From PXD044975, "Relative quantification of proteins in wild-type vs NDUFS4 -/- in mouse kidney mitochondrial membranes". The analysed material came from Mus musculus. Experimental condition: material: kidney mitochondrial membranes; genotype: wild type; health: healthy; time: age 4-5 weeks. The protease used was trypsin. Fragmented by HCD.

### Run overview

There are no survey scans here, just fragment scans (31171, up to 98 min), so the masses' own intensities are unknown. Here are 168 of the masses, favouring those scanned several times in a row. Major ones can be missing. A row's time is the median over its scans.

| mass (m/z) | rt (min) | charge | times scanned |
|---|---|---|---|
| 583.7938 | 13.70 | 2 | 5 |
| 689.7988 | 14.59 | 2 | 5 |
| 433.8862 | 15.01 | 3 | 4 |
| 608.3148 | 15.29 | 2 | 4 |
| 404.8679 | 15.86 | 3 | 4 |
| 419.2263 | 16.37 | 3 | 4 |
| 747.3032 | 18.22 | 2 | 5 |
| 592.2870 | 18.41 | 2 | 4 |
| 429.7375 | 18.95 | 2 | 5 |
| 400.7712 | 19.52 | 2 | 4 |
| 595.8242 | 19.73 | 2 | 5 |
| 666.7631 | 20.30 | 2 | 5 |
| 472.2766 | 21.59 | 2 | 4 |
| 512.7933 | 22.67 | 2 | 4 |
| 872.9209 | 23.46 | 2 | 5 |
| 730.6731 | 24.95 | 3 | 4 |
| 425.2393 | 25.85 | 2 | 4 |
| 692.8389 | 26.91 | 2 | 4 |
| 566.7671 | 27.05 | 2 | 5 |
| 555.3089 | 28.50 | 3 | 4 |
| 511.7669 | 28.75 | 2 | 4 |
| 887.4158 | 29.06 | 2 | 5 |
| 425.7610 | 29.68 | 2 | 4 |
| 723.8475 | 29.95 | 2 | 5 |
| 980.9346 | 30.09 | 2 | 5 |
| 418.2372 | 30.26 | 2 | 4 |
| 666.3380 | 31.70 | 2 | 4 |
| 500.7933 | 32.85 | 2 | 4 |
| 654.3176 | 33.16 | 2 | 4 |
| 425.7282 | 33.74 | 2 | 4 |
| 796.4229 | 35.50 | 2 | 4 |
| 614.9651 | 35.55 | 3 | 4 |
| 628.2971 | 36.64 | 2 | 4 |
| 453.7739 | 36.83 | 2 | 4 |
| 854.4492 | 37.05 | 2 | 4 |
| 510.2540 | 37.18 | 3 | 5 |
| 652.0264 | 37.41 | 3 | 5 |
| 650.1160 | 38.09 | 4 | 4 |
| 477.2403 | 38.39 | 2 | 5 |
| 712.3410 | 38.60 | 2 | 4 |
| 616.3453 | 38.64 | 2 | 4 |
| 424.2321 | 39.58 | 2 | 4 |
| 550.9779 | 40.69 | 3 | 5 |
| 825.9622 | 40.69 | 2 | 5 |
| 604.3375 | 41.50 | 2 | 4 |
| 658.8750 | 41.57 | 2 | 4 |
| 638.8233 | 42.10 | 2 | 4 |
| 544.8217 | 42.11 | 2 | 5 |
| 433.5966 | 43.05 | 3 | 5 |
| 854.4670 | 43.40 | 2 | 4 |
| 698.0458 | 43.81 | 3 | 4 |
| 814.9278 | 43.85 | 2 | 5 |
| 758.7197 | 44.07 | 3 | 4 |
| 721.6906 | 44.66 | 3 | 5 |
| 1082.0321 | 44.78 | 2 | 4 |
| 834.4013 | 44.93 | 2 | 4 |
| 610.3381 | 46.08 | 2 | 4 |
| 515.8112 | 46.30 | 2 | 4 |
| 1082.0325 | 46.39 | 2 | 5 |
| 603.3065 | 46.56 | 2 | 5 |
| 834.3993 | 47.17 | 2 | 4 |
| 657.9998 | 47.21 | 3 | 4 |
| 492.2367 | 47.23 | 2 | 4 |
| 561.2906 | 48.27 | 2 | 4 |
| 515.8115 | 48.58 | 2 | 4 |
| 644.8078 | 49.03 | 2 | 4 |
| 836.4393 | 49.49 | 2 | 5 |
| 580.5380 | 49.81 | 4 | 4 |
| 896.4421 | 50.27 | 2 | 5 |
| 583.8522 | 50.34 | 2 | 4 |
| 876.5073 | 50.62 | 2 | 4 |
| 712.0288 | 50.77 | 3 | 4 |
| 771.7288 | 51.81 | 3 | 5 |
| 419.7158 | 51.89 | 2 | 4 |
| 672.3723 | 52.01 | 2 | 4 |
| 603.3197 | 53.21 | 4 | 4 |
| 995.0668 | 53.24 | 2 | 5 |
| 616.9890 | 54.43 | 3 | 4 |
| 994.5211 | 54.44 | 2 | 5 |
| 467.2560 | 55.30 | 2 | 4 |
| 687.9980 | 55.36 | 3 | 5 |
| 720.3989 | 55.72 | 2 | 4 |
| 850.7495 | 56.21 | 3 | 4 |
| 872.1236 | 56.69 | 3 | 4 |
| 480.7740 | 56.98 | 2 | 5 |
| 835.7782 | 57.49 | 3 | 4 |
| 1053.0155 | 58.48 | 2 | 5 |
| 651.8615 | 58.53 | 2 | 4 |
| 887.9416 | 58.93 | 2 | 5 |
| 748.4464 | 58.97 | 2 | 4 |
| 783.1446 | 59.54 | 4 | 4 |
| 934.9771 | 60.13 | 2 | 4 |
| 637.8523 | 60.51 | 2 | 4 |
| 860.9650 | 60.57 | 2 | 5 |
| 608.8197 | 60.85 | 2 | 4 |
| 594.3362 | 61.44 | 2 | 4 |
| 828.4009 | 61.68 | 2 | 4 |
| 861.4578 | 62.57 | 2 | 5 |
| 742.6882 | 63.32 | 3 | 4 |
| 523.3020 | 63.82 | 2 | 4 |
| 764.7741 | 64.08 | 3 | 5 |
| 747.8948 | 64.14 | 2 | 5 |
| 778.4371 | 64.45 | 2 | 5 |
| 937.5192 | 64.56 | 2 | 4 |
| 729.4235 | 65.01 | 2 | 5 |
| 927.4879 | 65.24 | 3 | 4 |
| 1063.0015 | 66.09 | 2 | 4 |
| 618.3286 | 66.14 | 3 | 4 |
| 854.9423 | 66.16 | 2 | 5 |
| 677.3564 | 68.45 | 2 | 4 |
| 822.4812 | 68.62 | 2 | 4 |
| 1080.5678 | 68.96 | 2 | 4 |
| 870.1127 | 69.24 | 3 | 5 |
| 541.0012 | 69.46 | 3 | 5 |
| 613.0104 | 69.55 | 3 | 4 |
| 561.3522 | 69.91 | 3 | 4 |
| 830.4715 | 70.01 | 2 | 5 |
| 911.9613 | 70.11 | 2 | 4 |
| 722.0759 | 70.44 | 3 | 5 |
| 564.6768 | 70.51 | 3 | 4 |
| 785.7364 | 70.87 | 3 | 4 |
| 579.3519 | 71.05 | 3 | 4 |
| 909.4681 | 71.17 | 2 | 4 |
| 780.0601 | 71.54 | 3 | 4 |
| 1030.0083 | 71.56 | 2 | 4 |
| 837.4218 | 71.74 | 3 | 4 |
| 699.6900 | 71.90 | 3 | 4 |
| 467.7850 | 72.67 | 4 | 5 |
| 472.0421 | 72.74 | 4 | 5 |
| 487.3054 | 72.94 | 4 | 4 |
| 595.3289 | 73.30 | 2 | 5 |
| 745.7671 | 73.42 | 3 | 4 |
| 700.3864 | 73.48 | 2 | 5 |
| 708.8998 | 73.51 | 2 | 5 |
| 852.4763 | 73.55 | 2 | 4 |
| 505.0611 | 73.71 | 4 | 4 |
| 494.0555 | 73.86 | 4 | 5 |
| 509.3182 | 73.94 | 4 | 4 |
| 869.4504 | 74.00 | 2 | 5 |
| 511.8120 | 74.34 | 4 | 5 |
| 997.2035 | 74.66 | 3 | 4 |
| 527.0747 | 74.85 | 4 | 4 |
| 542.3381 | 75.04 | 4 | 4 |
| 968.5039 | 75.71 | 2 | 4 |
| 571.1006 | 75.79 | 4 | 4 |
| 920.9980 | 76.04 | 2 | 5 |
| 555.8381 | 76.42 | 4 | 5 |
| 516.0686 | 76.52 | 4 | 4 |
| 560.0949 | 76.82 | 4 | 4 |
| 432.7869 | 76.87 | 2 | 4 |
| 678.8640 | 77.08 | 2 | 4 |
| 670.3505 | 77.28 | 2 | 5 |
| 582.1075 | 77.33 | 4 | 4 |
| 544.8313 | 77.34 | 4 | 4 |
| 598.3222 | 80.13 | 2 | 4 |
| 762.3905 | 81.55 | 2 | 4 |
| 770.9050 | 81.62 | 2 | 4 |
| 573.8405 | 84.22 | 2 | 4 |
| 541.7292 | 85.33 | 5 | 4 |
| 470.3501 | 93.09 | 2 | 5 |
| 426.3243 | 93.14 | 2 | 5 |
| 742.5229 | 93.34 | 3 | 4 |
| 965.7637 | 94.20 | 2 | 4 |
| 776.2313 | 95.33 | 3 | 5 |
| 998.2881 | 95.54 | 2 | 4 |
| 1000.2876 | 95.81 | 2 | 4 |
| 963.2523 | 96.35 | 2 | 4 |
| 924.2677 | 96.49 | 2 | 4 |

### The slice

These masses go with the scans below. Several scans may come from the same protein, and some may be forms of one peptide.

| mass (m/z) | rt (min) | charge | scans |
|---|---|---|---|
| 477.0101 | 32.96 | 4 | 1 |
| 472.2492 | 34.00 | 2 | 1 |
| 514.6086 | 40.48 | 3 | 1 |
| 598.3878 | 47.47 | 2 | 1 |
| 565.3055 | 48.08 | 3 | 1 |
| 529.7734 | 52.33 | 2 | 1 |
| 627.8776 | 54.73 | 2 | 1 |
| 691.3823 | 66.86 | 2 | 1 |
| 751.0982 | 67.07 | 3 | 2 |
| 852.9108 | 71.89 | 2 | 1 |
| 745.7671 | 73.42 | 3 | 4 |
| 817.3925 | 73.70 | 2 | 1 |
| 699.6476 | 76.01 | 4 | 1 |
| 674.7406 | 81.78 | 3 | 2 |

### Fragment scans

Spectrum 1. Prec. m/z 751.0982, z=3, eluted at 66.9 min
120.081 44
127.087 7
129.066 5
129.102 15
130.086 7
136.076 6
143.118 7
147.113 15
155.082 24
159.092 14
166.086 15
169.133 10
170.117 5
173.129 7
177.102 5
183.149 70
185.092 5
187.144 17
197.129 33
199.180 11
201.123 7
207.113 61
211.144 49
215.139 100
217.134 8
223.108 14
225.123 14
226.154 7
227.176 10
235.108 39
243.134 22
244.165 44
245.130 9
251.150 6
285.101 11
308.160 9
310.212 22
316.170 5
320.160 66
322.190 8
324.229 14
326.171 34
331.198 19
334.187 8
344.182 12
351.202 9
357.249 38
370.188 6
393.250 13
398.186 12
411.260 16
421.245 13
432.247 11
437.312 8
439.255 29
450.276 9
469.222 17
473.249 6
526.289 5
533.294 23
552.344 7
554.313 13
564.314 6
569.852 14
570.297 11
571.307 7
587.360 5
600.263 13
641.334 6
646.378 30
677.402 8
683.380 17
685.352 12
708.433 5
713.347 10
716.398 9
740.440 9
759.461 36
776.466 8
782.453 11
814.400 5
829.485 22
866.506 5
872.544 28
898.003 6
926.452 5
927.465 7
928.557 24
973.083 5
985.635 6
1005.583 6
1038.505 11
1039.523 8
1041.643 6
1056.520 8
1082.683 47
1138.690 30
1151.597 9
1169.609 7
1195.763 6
Fragment assignments:
y1 +K: 147.11
y2 +P: 244.17
y3 +S: 331.20
y4 +T: 432.25
y5 +T: 533.29
y6 +L: 646.38
y7 +L: 759.46
y8 +I: 872.54
y9 +L: 985.64
y10 +P: 1082.68
y11 +I: 1195.76
y13²⁺ +HM[Oxidation]: 740.44
b2 +EL: 243.13
b3 +T: 344.18
b9: 1056.52
b10 +I: 1169.61
y1-H2O: 129.10
y1-NH3: 130.09
y2-H2O: 226.15
y13-CH4SO²⁺: 708.43
b2-H2O: 225.12
b3-H2O: 326.17
b4-H2O: 439.26
b5-H2O: 570.30
b6-H2O: 641.33
b9-H2O: 1038.51
b10-H2O: 1151.60
a2: 215.14
int. LMA: 316.17
int. ALH: 322.19
int. IPL: 324.23
int. LHM[Oxidation]: 398.19
int. IPLI: 437.31
int. ALHM[Oxidation]: 469.22
Hits:
* ELTLMALHM[Oxidation]IPLILLTTSPK [99%]
From: NADH-ubiquinone oxidoreductase chain 4 (Mtnd4, P03911)

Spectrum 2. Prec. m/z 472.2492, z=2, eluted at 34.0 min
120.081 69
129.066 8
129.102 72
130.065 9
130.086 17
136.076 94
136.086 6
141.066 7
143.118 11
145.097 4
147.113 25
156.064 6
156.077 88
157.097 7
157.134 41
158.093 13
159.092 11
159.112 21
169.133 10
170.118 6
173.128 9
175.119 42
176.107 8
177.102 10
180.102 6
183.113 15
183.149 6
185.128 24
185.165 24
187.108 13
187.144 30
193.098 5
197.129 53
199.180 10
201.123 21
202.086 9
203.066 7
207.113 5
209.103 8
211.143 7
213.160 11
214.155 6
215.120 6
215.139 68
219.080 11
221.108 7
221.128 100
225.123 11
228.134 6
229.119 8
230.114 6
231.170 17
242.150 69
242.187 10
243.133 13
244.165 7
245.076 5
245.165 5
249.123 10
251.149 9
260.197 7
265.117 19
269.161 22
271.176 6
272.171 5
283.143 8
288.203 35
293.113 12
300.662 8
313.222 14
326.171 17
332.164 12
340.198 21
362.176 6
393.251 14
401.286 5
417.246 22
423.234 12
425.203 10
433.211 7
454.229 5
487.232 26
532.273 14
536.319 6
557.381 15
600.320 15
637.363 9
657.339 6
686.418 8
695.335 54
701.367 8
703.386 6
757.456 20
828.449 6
Fragment assignments:
y1 +H: 156.08
y2 +L: 269.16
y3 +A: 340.20
y4 +M[Oxidation]: 487.23
y5 +L: 600.32
y5²⁺: 300.66
y6 +T: 701.37
b2 +EL: 243.13
y2-H2O: 251.15
y4-CH4SO: 423.23
y5-CH4SO: 536.32
y6-CH4SO: 637.36
b2-H2O: 225.12
b3-H2O: 326.17
a2: 215.14
Hits:
* ELTLM[Oxidation]ALH [99%]
From: NADH-ubiquinone oxidoreductase chain 4 (Mtnd4, P03911)

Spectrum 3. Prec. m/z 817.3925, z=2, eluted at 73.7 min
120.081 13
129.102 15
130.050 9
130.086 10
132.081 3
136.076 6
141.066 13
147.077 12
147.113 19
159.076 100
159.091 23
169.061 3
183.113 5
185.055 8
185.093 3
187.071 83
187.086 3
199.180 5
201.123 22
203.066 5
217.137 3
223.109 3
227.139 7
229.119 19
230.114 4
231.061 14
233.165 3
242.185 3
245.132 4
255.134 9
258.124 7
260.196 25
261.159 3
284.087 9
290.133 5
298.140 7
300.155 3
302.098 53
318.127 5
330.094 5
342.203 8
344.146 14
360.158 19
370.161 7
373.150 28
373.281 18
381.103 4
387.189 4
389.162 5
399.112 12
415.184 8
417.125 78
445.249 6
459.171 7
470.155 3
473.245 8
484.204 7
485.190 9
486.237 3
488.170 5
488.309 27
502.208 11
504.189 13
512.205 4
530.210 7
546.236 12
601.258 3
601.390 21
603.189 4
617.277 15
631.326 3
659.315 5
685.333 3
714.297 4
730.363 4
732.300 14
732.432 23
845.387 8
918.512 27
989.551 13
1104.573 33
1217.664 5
Fragment assignments:
y1 +K: 147.11
y2 +L: 260.20
y3 +I: 373.28
y4 +D: 488.31
y5 +L: 601.39
y6 +M: 732.43
y7 +W: 918.51
y8 +A: 989.55
y9 +D: 1104.57
y10 +I: 1217.66
b2 +DA: 187.07
b3 +D: 302.10
b4 +D: 417.13
b5 +I: 530.21
y1-H2O: 129.10
y1-NH3: 130.09
y2-H2O: 242.19
b2-H2O: 169.06
b3-H2O: 284.09
b4-H2O: 399.11
b5-H2O: 512.21
a2: 159.08
int. DI-CO: 201.12
int. DD-CO: 203.07
int. ML-CO: 217.14
int. DI: 229.12
int. DD: 231.06
int. ML: 245.13
int. AW: 258.12
int. WM-CO: 290.13
int. IDA: 300.16
int. WM: 318.13
int. LDI: 342.20
int. DDI: 344.15
int. MLD: 360.16
int. DAW: 373.15
int. AWM: 389.16
int. ADDI: 415.18
int. DDID: 459.17
int. MLDI: 473.25
int. IDAW: 486.24
int. DAWM: 504.19
int. WMLD: 546.24
W immonium: 159.09
Hits:
* DADDIDAWMLDILK [99%]
From: Spectrin beta chain, non-erythrocytic 1 (Sptbn1, Q62261)

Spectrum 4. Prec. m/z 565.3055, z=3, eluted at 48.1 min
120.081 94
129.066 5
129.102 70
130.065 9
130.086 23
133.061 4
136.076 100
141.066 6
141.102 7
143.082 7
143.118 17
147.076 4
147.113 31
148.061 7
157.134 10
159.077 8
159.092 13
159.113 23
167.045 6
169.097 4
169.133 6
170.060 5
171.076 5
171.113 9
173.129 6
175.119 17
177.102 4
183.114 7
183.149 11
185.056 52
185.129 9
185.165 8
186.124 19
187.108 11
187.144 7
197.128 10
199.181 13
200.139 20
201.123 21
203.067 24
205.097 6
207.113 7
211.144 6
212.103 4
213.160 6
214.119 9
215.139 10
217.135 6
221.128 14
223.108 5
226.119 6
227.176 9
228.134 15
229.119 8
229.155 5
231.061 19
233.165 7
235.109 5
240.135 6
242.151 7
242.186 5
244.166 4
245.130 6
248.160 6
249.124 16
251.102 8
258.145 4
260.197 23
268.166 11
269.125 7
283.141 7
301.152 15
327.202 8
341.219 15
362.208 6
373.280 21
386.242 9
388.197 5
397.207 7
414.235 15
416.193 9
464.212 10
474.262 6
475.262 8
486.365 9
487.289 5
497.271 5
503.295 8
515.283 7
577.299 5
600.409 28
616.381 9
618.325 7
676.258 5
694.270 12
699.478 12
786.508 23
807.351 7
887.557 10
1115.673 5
Fragment assignments:
y1 +K: 147.11
y2 +L: 260.20
y3 +L: 373.28
y3²⁺: 187.14
y4 +I: 486.37
y5 +N: 600.41
y6 +V: 699.48
y7 +S: 786.51
y8 +T: 887.56
y10 +DL: 1115.67
b2 +DD: 231.06
b6: 694.27
b7 +L: 807.35
y1-H2O: 129.10
y1-NH3: 130.09
y2-H2O: 242.19
b6-H2O: 676.26
a2: 203.07
int. GKD: 301.15
int. VNI: 327.20
int. NIL: 341.22
int. GKDL: 414.24
int. DYGK: 464.21
Y immonium: 136.08
Hits:
* DDYGKDLTSVNILLK [99%]
From: Spectrin beta chain, non-erythrocytic 1 (Sptbn1, Q62261)

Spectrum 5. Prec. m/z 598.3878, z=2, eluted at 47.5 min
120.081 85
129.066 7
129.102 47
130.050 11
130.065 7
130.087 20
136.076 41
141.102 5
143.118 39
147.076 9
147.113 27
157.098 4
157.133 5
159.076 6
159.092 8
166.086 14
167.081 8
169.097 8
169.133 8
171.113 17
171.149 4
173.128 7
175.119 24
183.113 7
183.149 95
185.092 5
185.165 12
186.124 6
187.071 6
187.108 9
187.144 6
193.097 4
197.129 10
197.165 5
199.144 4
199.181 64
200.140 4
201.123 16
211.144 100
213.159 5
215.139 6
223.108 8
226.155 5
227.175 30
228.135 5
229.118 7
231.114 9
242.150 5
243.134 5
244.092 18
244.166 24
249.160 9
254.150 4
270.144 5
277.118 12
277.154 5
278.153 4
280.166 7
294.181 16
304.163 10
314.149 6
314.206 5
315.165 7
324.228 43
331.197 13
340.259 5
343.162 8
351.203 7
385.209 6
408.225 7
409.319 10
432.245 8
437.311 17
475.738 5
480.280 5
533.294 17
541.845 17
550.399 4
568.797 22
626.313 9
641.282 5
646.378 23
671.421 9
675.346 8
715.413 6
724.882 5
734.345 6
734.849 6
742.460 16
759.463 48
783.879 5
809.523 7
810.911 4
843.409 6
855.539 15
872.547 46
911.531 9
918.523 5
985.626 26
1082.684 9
Relative to scan 1, this peptide measures about 1055.51 Da lighter. The peaks in common include that scan's y3, y4, y5, y6, y7, y8, y9 and y10.
Fragment assignments:
y1 +K: 147.11
y2 +P: 244.17
y3 +S: 331.20
y4 +T: 432.25
y5 +T: 533.29
y6 +L: 646.38
y7 +L: 759.46
y8 +I: 872.55
y9 +L: 985.63
y10 +P: 1082.68
y10²⁺: 541.85
b2 +IP: 211.14
b3 +L: 324.23
b4 +I: 437.31
b5 +L: 550.40
y1-H2O: 129.10
y1-NH3: 130.09
y2-H2O: 226.16
a2: 183.15
a4: 409.32
int. LIL: 340.26
Hits:
* IPLILLTTSPK [99%]
From: NADH-ubiquinone oxidoreductase chain 4 (Mtnd4, P03911)

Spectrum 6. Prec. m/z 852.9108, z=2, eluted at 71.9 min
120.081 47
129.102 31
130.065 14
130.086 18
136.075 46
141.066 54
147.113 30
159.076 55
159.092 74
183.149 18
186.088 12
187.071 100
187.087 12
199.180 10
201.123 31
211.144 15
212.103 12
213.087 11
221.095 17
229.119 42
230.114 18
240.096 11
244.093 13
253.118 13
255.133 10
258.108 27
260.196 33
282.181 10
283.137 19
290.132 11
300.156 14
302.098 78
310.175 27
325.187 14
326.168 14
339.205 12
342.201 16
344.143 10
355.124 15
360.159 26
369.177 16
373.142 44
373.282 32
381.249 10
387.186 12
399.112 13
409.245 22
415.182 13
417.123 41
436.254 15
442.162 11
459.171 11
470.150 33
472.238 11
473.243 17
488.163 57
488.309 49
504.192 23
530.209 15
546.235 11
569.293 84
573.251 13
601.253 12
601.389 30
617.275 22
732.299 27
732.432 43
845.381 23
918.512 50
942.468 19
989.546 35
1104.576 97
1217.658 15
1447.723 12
Against scan 3, the neutral mass is about 71.04 Da heavier. The peaks in common include scan 3's y3, y4, y5, y6, y7, y8, y9 and y10. Shifted by that mass: scan 3's b2 to 258.11 (b3 here), b4 to 488.16 (b5 here), b5 to 601.25 (b6 here).
Fragment assignments:
y1 +K: 147.11
y2 +L: 260.20
y3 +I: 373.28
y4 +D: 488.31
y5 +L: 601.39
y6 +M: 732.43
y7 +W: 918.51
y8 +A: 989.55
y9 +D: 1104.58
y10 +I: 1217.66
y12 +DD: 1447.72
b2 +AD: 187.07
b3 +A: 258.11
b5 +DD: 488.16
b6 +I: 601.25
y1-H2O: 129.10
y1-NH3: 130.09
b3-H2O: 240.10
b4-H2O: 355.12
b5-H2O: 470.15
a2: 159.08
a3: 230.11
a6: 573.25
int. DI-CO: 201.12
int. DI: 229.12
int. IDA: 300.16
int. DAD: 302.10
int. LDI: 342.20
int. DDI: 344.14
int. MLD: 360.16
int. ADDI: 415.18
int. DADD: 417.12
int. DDID: 459.17
int. MLDI: 473.24
int. DAWM: 504.19
int. WMLD: 546.24
W immonium: 159.09
Hits:
* ADADDIDAWMLDILK [99%]
From: Spectrin beta chain, non-erythrocytic 1 (Sptbn1, Q62261)

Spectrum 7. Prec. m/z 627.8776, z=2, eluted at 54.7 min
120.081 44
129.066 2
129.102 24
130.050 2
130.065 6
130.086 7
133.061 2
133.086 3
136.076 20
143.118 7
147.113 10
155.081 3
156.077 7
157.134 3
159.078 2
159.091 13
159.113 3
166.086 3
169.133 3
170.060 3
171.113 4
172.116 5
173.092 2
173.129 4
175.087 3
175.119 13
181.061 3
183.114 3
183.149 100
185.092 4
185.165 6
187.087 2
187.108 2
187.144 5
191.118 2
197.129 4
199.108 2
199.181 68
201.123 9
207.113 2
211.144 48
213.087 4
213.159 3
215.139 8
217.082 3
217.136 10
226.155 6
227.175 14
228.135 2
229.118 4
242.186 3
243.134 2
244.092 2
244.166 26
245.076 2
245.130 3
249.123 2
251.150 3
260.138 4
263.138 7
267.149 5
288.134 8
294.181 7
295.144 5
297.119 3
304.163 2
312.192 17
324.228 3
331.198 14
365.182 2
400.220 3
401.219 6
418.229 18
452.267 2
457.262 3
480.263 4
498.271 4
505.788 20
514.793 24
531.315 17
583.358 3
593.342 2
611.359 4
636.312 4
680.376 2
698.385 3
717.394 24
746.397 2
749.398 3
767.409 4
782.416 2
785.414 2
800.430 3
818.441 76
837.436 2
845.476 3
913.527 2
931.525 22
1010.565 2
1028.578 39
Fragment assignments:
y1 +K: 147.11
y2 +P: 244.17
y3 +S: 331.20
y4 +S: 418.23
y5 +L: 531.32
y6 +W: 717.39
y7 +T: 818.44
y8 +L: 931.53
y9 +P: 1028.58
y9²⁺: 514.79
b2 +LL: 227.18
b3 +P: 324.23
y1-H2O: 129.10
y1-NH3: 130.09
y2-H2O: 226.16
y4-H2O: 400.22
y7-H2O: 800.43
y8-H2O²⁺: 457.26
y9-H2O: 1010.57
y9-H2O²⁺: 505.79
a2: 199.18
int. LS-CO: 173.13
int. LS-H2O: 183.11
int. LP-CO: 183.15
int. SP: 185.09
int. LT-CO: 187.14
int. LT-H2O: 197.13
int. LS: 201.12
int. LP: 211.14
int. LT: 215.14
int. TW-CO: 260.14
int. TW: 288.13
int. PLT-H2O: 294.18
int. PLT: 312.19
int. LTW: 401.22
int. PLTW: 498.27
int. PLTWL: 611.36
int. PLTWLS: 698.39
W immonium: 159.09
Hits:
* LLPLTWLSSPK [99%]
From: NADH-ubiquinone oxidoreductase chain 4 (Mtnd4, P03911)

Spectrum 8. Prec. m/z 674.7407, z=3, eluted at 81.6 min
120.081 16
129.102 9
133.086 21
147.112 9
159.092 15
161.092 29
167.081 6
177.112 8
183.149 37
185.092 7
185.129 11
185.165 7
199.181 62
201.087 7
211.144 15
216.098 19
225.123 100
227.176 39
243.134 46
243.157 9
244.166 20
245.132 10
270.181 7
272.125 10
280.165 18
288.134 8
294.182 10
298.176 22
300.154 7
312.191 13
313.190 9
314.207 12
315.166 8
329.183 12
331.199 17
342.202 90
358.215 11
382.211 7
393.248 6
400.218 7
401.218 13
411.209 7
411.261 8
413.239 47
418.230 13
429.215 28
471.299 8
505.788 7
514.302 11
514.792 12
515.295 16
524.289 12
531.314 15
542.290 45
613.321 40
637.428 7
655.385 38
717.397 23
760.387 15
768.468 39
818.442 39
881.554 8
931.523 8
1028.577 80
Compared with scan 7, this peptide measures about 767.46 Da heavier. Recurring here: that scan's y3, y4, y5, y6, y7, y8, y9 and y9²⁺.
Fragment assignments:
y1 +K: 147.11
y2 +P: 244.17
y3 +S: 331.20
y4 +S: 418.23
y5 +L: 531.31
y6 +W: 717.40
y7 +T: 818.44
y8 +L: 931.52
y9 +P: 1028.58
y9²⁺: 514.79
b2 +II: 227.18
b6: 637.43
b7 +M: 768.47
b8 +L: 881.55
y1-H2O: 129.10
y3-H2O: 313.19
y4-H2O: 400.22
y9-H2O²⁺: 505.79
a2: 199.18
int. SSP: 272.13
int. LPS-H2O: 280.17
int. PLT-H2O: 294.18
int. LPS: 298.18
int. PLT: 312.19
int. LML: 358.22
int. LTW: 401.22
int. ILPS: 411.26
int. PSLM: 429.22
int. LMLL: 471.30
int. LTWL: 514.30
int. PSLMLL: 655.39
W immonium: 159.09
y9²⁺ 13C: 515.30
Hits:
* IILPSLMLLPLTWLSSPK [99%]
From: NADH-ubiquinone oxidoreductase chain 4 (Mtnd4, P03911)

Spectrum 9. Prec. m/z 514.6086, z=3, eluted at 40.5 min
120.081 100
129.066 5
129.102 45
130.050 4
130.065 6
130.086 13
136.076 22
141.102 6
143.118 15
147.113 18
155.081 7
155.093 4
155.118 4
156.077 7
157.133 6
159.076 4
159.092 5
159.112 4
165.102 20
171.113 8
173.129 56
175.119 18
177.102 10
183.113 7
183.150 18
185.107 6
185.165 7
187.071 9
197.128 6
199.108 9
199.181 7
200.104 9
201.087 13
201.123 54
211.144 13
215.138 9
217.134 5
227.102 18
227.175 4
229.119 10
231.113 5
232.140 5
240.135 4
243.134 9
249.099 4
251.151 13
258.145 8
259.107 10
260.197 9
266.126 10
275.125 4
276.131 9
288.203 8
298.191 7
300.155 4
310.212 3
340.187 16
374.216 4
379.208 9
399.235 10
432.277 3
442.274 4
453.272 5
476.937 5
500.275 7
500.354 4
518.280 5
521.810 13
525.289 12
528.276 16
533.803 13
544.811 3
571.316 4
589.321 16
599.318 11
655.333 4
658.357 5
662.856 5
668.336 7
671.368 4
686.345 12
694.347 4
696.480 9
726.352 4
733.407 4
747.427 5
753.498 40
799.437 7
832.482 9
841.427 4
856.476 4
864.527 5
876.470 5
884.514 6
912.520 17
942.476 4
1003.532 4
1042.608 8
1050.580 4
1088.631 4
Fragment assignments:
y7: 856.48
b3 +RLE: 399.24
b4 +E: 528.28
b5 +A: 599.32
b5²⁺: 300.16
b6 +S: 686.35
b7 +L: 799.44
b8 +L: 912.52
b9²⁺ +H: 525.29
b10²⁺ +Q: 589.32
b11²⁺ +F: 662.86
y2-H2O: 200.10
y2-NH3: 201.09
y6-NH3: 726.35
b6-H2O: 668.34
a6: 658.36
int. LHQ: 379.21
F immonium: 120.08
Hits:
* RLEEASLLHQFQA [99%]
From: Spectrin beta chain, non-erythrocytic 1 (Sptbn1, Q62261)

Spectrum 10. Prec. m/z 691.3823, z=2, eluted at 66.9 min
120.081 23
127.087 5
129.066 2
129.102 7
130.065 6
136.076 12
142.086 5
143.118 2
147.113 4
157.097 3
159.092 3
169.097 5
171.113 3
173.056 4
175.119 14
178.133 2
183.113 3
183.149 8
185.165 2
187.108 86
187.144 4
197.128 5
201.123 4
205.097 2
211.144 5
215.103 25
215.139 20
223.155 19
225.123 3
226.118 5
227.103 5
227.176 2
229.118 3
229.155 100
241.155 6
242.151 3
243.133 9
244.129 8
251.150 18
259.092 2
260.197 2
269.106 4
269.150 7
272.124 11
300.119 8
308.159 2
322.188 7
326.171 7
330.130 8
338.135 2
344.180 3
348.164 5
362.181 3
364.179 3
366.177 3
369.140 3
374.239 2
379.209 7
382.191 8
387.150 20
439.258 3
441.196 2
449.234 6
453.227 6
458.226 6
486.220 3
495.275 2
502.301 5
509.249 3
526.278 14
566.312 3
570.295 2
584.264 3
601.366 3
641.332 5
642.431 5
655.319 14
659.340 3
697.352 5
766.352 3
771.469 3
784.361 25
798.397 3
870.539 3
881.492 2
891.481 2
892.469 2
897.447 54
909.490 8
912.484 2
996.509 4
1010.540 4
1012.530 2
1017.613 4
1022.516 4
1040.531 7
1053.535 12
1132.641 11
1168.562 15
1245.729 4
Fragment assignments:
y2 +PL: 229.16
b2 +EL: 243.13
b3 +T: 344.18
b6 +LMA: 659.34
b8 +LH: 909.49
b9 +M: 1040.53
y2-H2O: 211.14
b2-H2O: 225.12
b3-H2O: 326.17
b4-H2O: 439.26
b5-H2O: 570.30
b6-H2O: 641.33
b8-H2O: 891.48
b9-H2O: 1022.52
a2: 215.14
a8: 881.49
a9: 1012.53
int. ALH: 322.19
int. LHM: 382.19
int. MALH: 453.23
int. LHMI: 495.28
Hits:
* ELTLMALHMIPL [99%]
From: NADH-ubiquinone oxidoreductase chain 4 (Mtnd4, P03911)

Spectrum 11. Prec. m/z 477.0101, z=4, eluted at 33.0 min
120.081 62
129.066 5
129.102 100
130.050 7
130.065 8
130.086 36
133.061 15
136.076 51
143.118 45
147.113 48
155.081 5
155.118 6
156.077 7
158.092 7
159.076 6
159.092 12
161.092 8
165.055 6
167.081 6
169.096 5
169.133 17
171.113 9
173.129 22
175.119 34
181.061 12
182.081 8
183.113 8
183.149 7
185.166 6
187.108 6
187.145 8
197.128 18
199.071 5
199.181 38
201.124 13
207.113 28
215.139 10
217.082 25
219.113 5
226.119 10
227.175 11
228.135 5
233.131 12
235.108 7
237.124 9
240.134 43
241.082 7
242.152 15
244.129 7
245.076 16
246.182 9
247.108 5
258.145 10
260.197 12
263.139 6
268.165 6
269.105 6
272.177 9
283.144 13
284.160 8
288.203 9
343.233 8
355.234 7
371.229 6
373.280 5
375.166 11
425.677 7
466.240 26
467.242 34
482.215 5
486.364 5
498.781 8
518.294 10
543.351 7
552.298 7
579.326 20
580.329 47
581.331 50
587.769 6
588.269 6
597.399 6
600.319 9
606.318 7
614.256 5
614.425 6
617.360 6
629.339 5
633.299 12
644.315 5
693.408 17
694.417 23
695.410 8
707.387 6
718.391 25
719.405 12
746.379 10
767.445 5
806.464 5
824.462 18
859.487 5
Fragment assignments:
y1 +K: 147.11
y2 +I: 260.20
y3 +L: 373.28
y3²⁺: 187.15
y4 +L: 486.36
y5 +Q: 614.43
b8²⁺: 425.68
b9²⁺ +L: 482.22
y1-H2O: 129.10
y1-NH3: 130.09
y5-NH3: 597.40
b11-H2O²⁺: 587.77
a2: 161.09
b11-H2O²⁺ 13C: 588.27
Hits:
* TSTDHGHNLQTVQLLIK [90%]
From: Spectrin beta chain, non-erythrocytic 1 (Sptbn1, Q62261)

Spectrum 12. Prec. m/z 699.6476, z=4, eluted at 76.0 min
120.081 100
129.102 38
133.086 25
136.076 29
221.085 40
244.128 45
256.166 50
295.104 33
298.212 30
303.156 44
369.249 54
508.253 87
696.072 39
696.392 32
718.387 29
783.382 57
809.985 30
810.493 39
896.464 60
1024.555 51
Fragment assignments:
y7: 783.38
y8 +L: 896.46
y9 +K: 1024.56
y15²⁺: 809.99
b5: 508.25
b6²⁺ +P: 303.16
b7 +I: 718.39
int. LAA: 256.17
int. ILA: 298.21
int. ILAA: 369.25
Y immonium: 136.08
y15²⁺ 13C: 810.49
Hits:
* AHVEAPIAGSMILAAILLKLGSYGMIR [90%]
From: NADH-ubiquinone oxidoreductase chain 4 (Mtnd4, P03911)

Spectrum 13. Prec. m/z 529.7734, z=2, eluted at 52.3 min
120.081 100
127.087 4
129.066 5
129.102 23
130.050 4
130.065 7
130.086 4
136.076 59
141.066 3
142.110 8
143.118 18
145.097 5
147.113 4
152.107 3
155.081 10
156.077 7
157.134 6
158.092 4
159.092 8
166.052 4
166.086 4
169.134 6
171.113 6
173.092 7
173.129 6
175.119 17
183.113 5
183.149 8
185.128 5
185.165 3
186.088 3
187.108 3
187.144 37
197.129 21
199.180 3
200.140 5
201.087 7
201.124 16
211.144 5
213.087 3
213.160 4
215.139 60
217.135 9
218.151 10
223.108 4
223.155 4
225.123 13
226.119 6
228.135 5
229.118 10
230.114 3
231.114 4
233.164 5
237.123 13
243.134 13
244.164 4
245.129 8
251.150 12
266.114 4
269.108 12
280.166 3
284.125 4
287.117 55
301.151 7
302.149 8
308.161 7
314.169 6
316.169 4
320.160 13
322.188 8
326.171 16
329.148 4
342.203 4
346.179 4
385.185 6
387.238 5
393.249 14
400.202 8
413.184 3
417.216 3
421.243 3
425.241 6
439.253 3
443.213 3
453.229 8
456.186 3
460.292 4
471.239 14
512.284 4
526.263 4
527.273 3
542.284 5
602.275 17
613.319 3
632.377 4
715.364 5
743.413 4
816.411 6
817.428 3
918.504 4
Against scan 2, this peptide measures about 115.05 Da heavier. Recurring here: that scan's b2. Moved by the same mass: that scan's y4 to 602.28 (y5 here), y5 to 715.36 (y6 here), y6 to 816.41 (y7 here).
Fragment assignments:
y2 +HM: 287.12
y3 +L: 400.20
y4 +A: 471.24
y5 +M: 602.28
y6 +L: 715.36
y7 +T: 816.41
b2 +EL: 243.13
y2-H2O: 269.11
y4-H2O: 453.23
b2-H2O: 225.12
b3-H2O: 326.17
b4-H2O: 439.25
a2: 215.14
int. LMA: 316.17
int. ALH: 322.19
int. TLM: 346.18
int. TLMA: 417.22
Hits:
* ELTLMALHM [99%]
From: NADH-ubiquinone oxidoreductase chain 4 (Mtnd4, P03911)

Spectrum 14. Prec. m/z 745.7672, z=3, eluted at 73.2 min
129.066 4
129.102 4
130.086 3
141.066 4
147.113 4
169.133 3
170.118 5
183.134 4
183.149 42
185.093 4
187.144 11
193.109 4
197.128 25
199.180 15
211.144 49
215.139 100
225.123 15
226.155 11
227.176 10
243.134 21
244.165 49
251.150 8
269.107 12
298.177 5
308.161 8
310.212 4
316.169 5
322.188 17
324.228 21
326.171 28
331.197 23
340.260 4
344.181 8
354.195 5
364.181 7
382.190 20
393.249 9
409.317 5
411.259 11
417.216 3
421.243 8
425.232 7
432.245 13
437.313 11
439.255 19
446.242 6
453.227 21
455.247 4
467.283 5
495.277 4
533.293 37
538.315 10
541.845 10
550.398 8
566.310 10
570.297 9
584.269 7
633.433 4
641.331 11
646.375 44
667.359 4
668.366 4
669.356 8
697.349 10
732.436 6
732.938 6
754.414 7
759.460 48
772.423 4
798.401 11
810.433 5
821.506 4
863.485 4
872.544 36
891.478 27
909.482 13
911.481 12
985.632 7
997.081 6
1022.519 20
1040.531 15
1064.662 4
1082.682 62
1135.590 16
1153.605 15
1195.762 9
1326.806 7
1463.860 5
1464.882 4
Relative to scan 1, this peptide measures about 15.99 Da lighter. The peaks in common include that scan's y4, y5, y6, y7, y8, y9, y10 and y11. Shifted by that mass, divided by the ion's charge: scan 1's b9 to 1040.53, b10 to 1153.61, y13²⁺ to 732.44.
Fragment assignments:
y1 +K: 147.11
y2 +P: 244.17
y3 +S: 331.20
y4 +T: 432.25
y5 +T: 533.29
y6 +L: 646.38
y7 +L: 759.46
y8 +I: 872.54
y9 +L: 985.63
y10 +P: 1082.68
y10²⁺: 541.85
y11 +I: 1195.76
y12 +M: 1326.81
y13 +H: 1463.86
y13²⁺: 732.44
y18²⁺: 997.08
b2 +EL: 243.13
b3 +T: 344.18
b7: 772.42
b8 +H: 909.48
b8²⁺: 455.25
b9 +M: 1040.53
b10 +I: 1153.61
y1-H2O: 129.10
y1-NH3: 130.09
y2-H2O: 226.16
y10-H2O: 1064.66
b2-H2O: 225.12
b3-H2O: 326.17
b4-H2O: 439.26
b5-H2O: 570.30
b6-H2O: 641.33
b7-H2O: 754.41
b8-H2O: 891.48
b8-H2O²⁺: 446.24
b9-H2O: 1022.52
b10-H2O: 1135.59
a2: 215.14
int. IP-CO: 183.15
int. SP: 185.09
int. LI-CO: 199.18
int. IP: 211.14
int. LI: 227.18
int. LH: 251.15
int. HM: 269.11
int. LMA: 316.17
int. ALH: 322.19
int. IPL: 324.23
int. LIL: 340.26
int. LHM: 382.19
int. TLMA: 417.22
int. IPLI: 437.31
int. MALH: 453.23
int. LHMI: 495.28
int. PLILL: 550.40
y13²⁺ 13C: 732.94
Hits:
* ELTLMALHMIPLILLTTSPK [99%]
From: NADH-ubiquinone oxidoreductase chain 4 (Mtnd4, P03911)

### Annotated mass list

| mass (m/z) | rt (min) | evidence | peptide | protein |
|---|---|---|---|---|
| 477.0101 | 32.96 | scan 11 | TSTDHGHNLQTVQLLIK | Sptbn1 |
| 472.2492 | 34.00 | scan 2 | ELTLM[Oxidation]ALH | Mtnd4 |
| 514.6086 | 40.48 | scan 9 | RLEEASLLHQFQA | Sptbn1 |
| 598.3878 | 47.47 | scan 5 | IPLILLTTSPK | Mtnd4 |
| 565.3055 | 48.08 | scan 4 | DDYGKDLTSVNILLK | Sptbn1 |
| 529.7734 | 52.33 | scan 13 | ELTLMALHM | Mtnd4 |
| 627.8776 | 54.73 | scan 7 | LLPLTWLSSPK | Mtnd4 |
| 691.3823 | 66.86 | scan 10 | ELTLMALHMIPL | Mtnd4 |
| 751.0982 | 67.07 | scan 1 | ELTLMALHM[Oxidation]IPLILLTTSPK | Mtnd4 |
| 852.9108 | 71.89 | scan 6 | ADADDIDAWMLDILK | Sptbn1 |
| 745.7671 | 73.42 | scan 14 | ELTLMALHMIPLILLTTSPK | Mtnd4 |
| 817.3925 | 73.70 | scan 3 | DADDIDAWMLDILK | Sptbn1 |
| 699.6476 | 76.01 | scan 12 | AHVEAPIAGSMILAAILLKLGSYGMIR | Mtnd4 |
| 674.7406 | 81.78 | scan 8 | IILPSLMLLPLTWLSSPK | Mtnd4 |

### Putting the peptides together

- Scans 1, 2, 5, 7, 8, 10, 12, 13 and 14: 8 peptides of NADH-ubiquinone oxidoreductase chain 4 (Mtnd4, P03911). These scans cover residues 4-21, 219-245 and 433-452 of its 459 residues.
- Scans 3, 4, 6, 9 and 11: 5 peptides of Spectrin beta chain, non-erythrocytic 1 (Sptbn1, Q62261). These scans cover residues 739-765, 1406-1420 and 1509-1525 of its 2363 residues.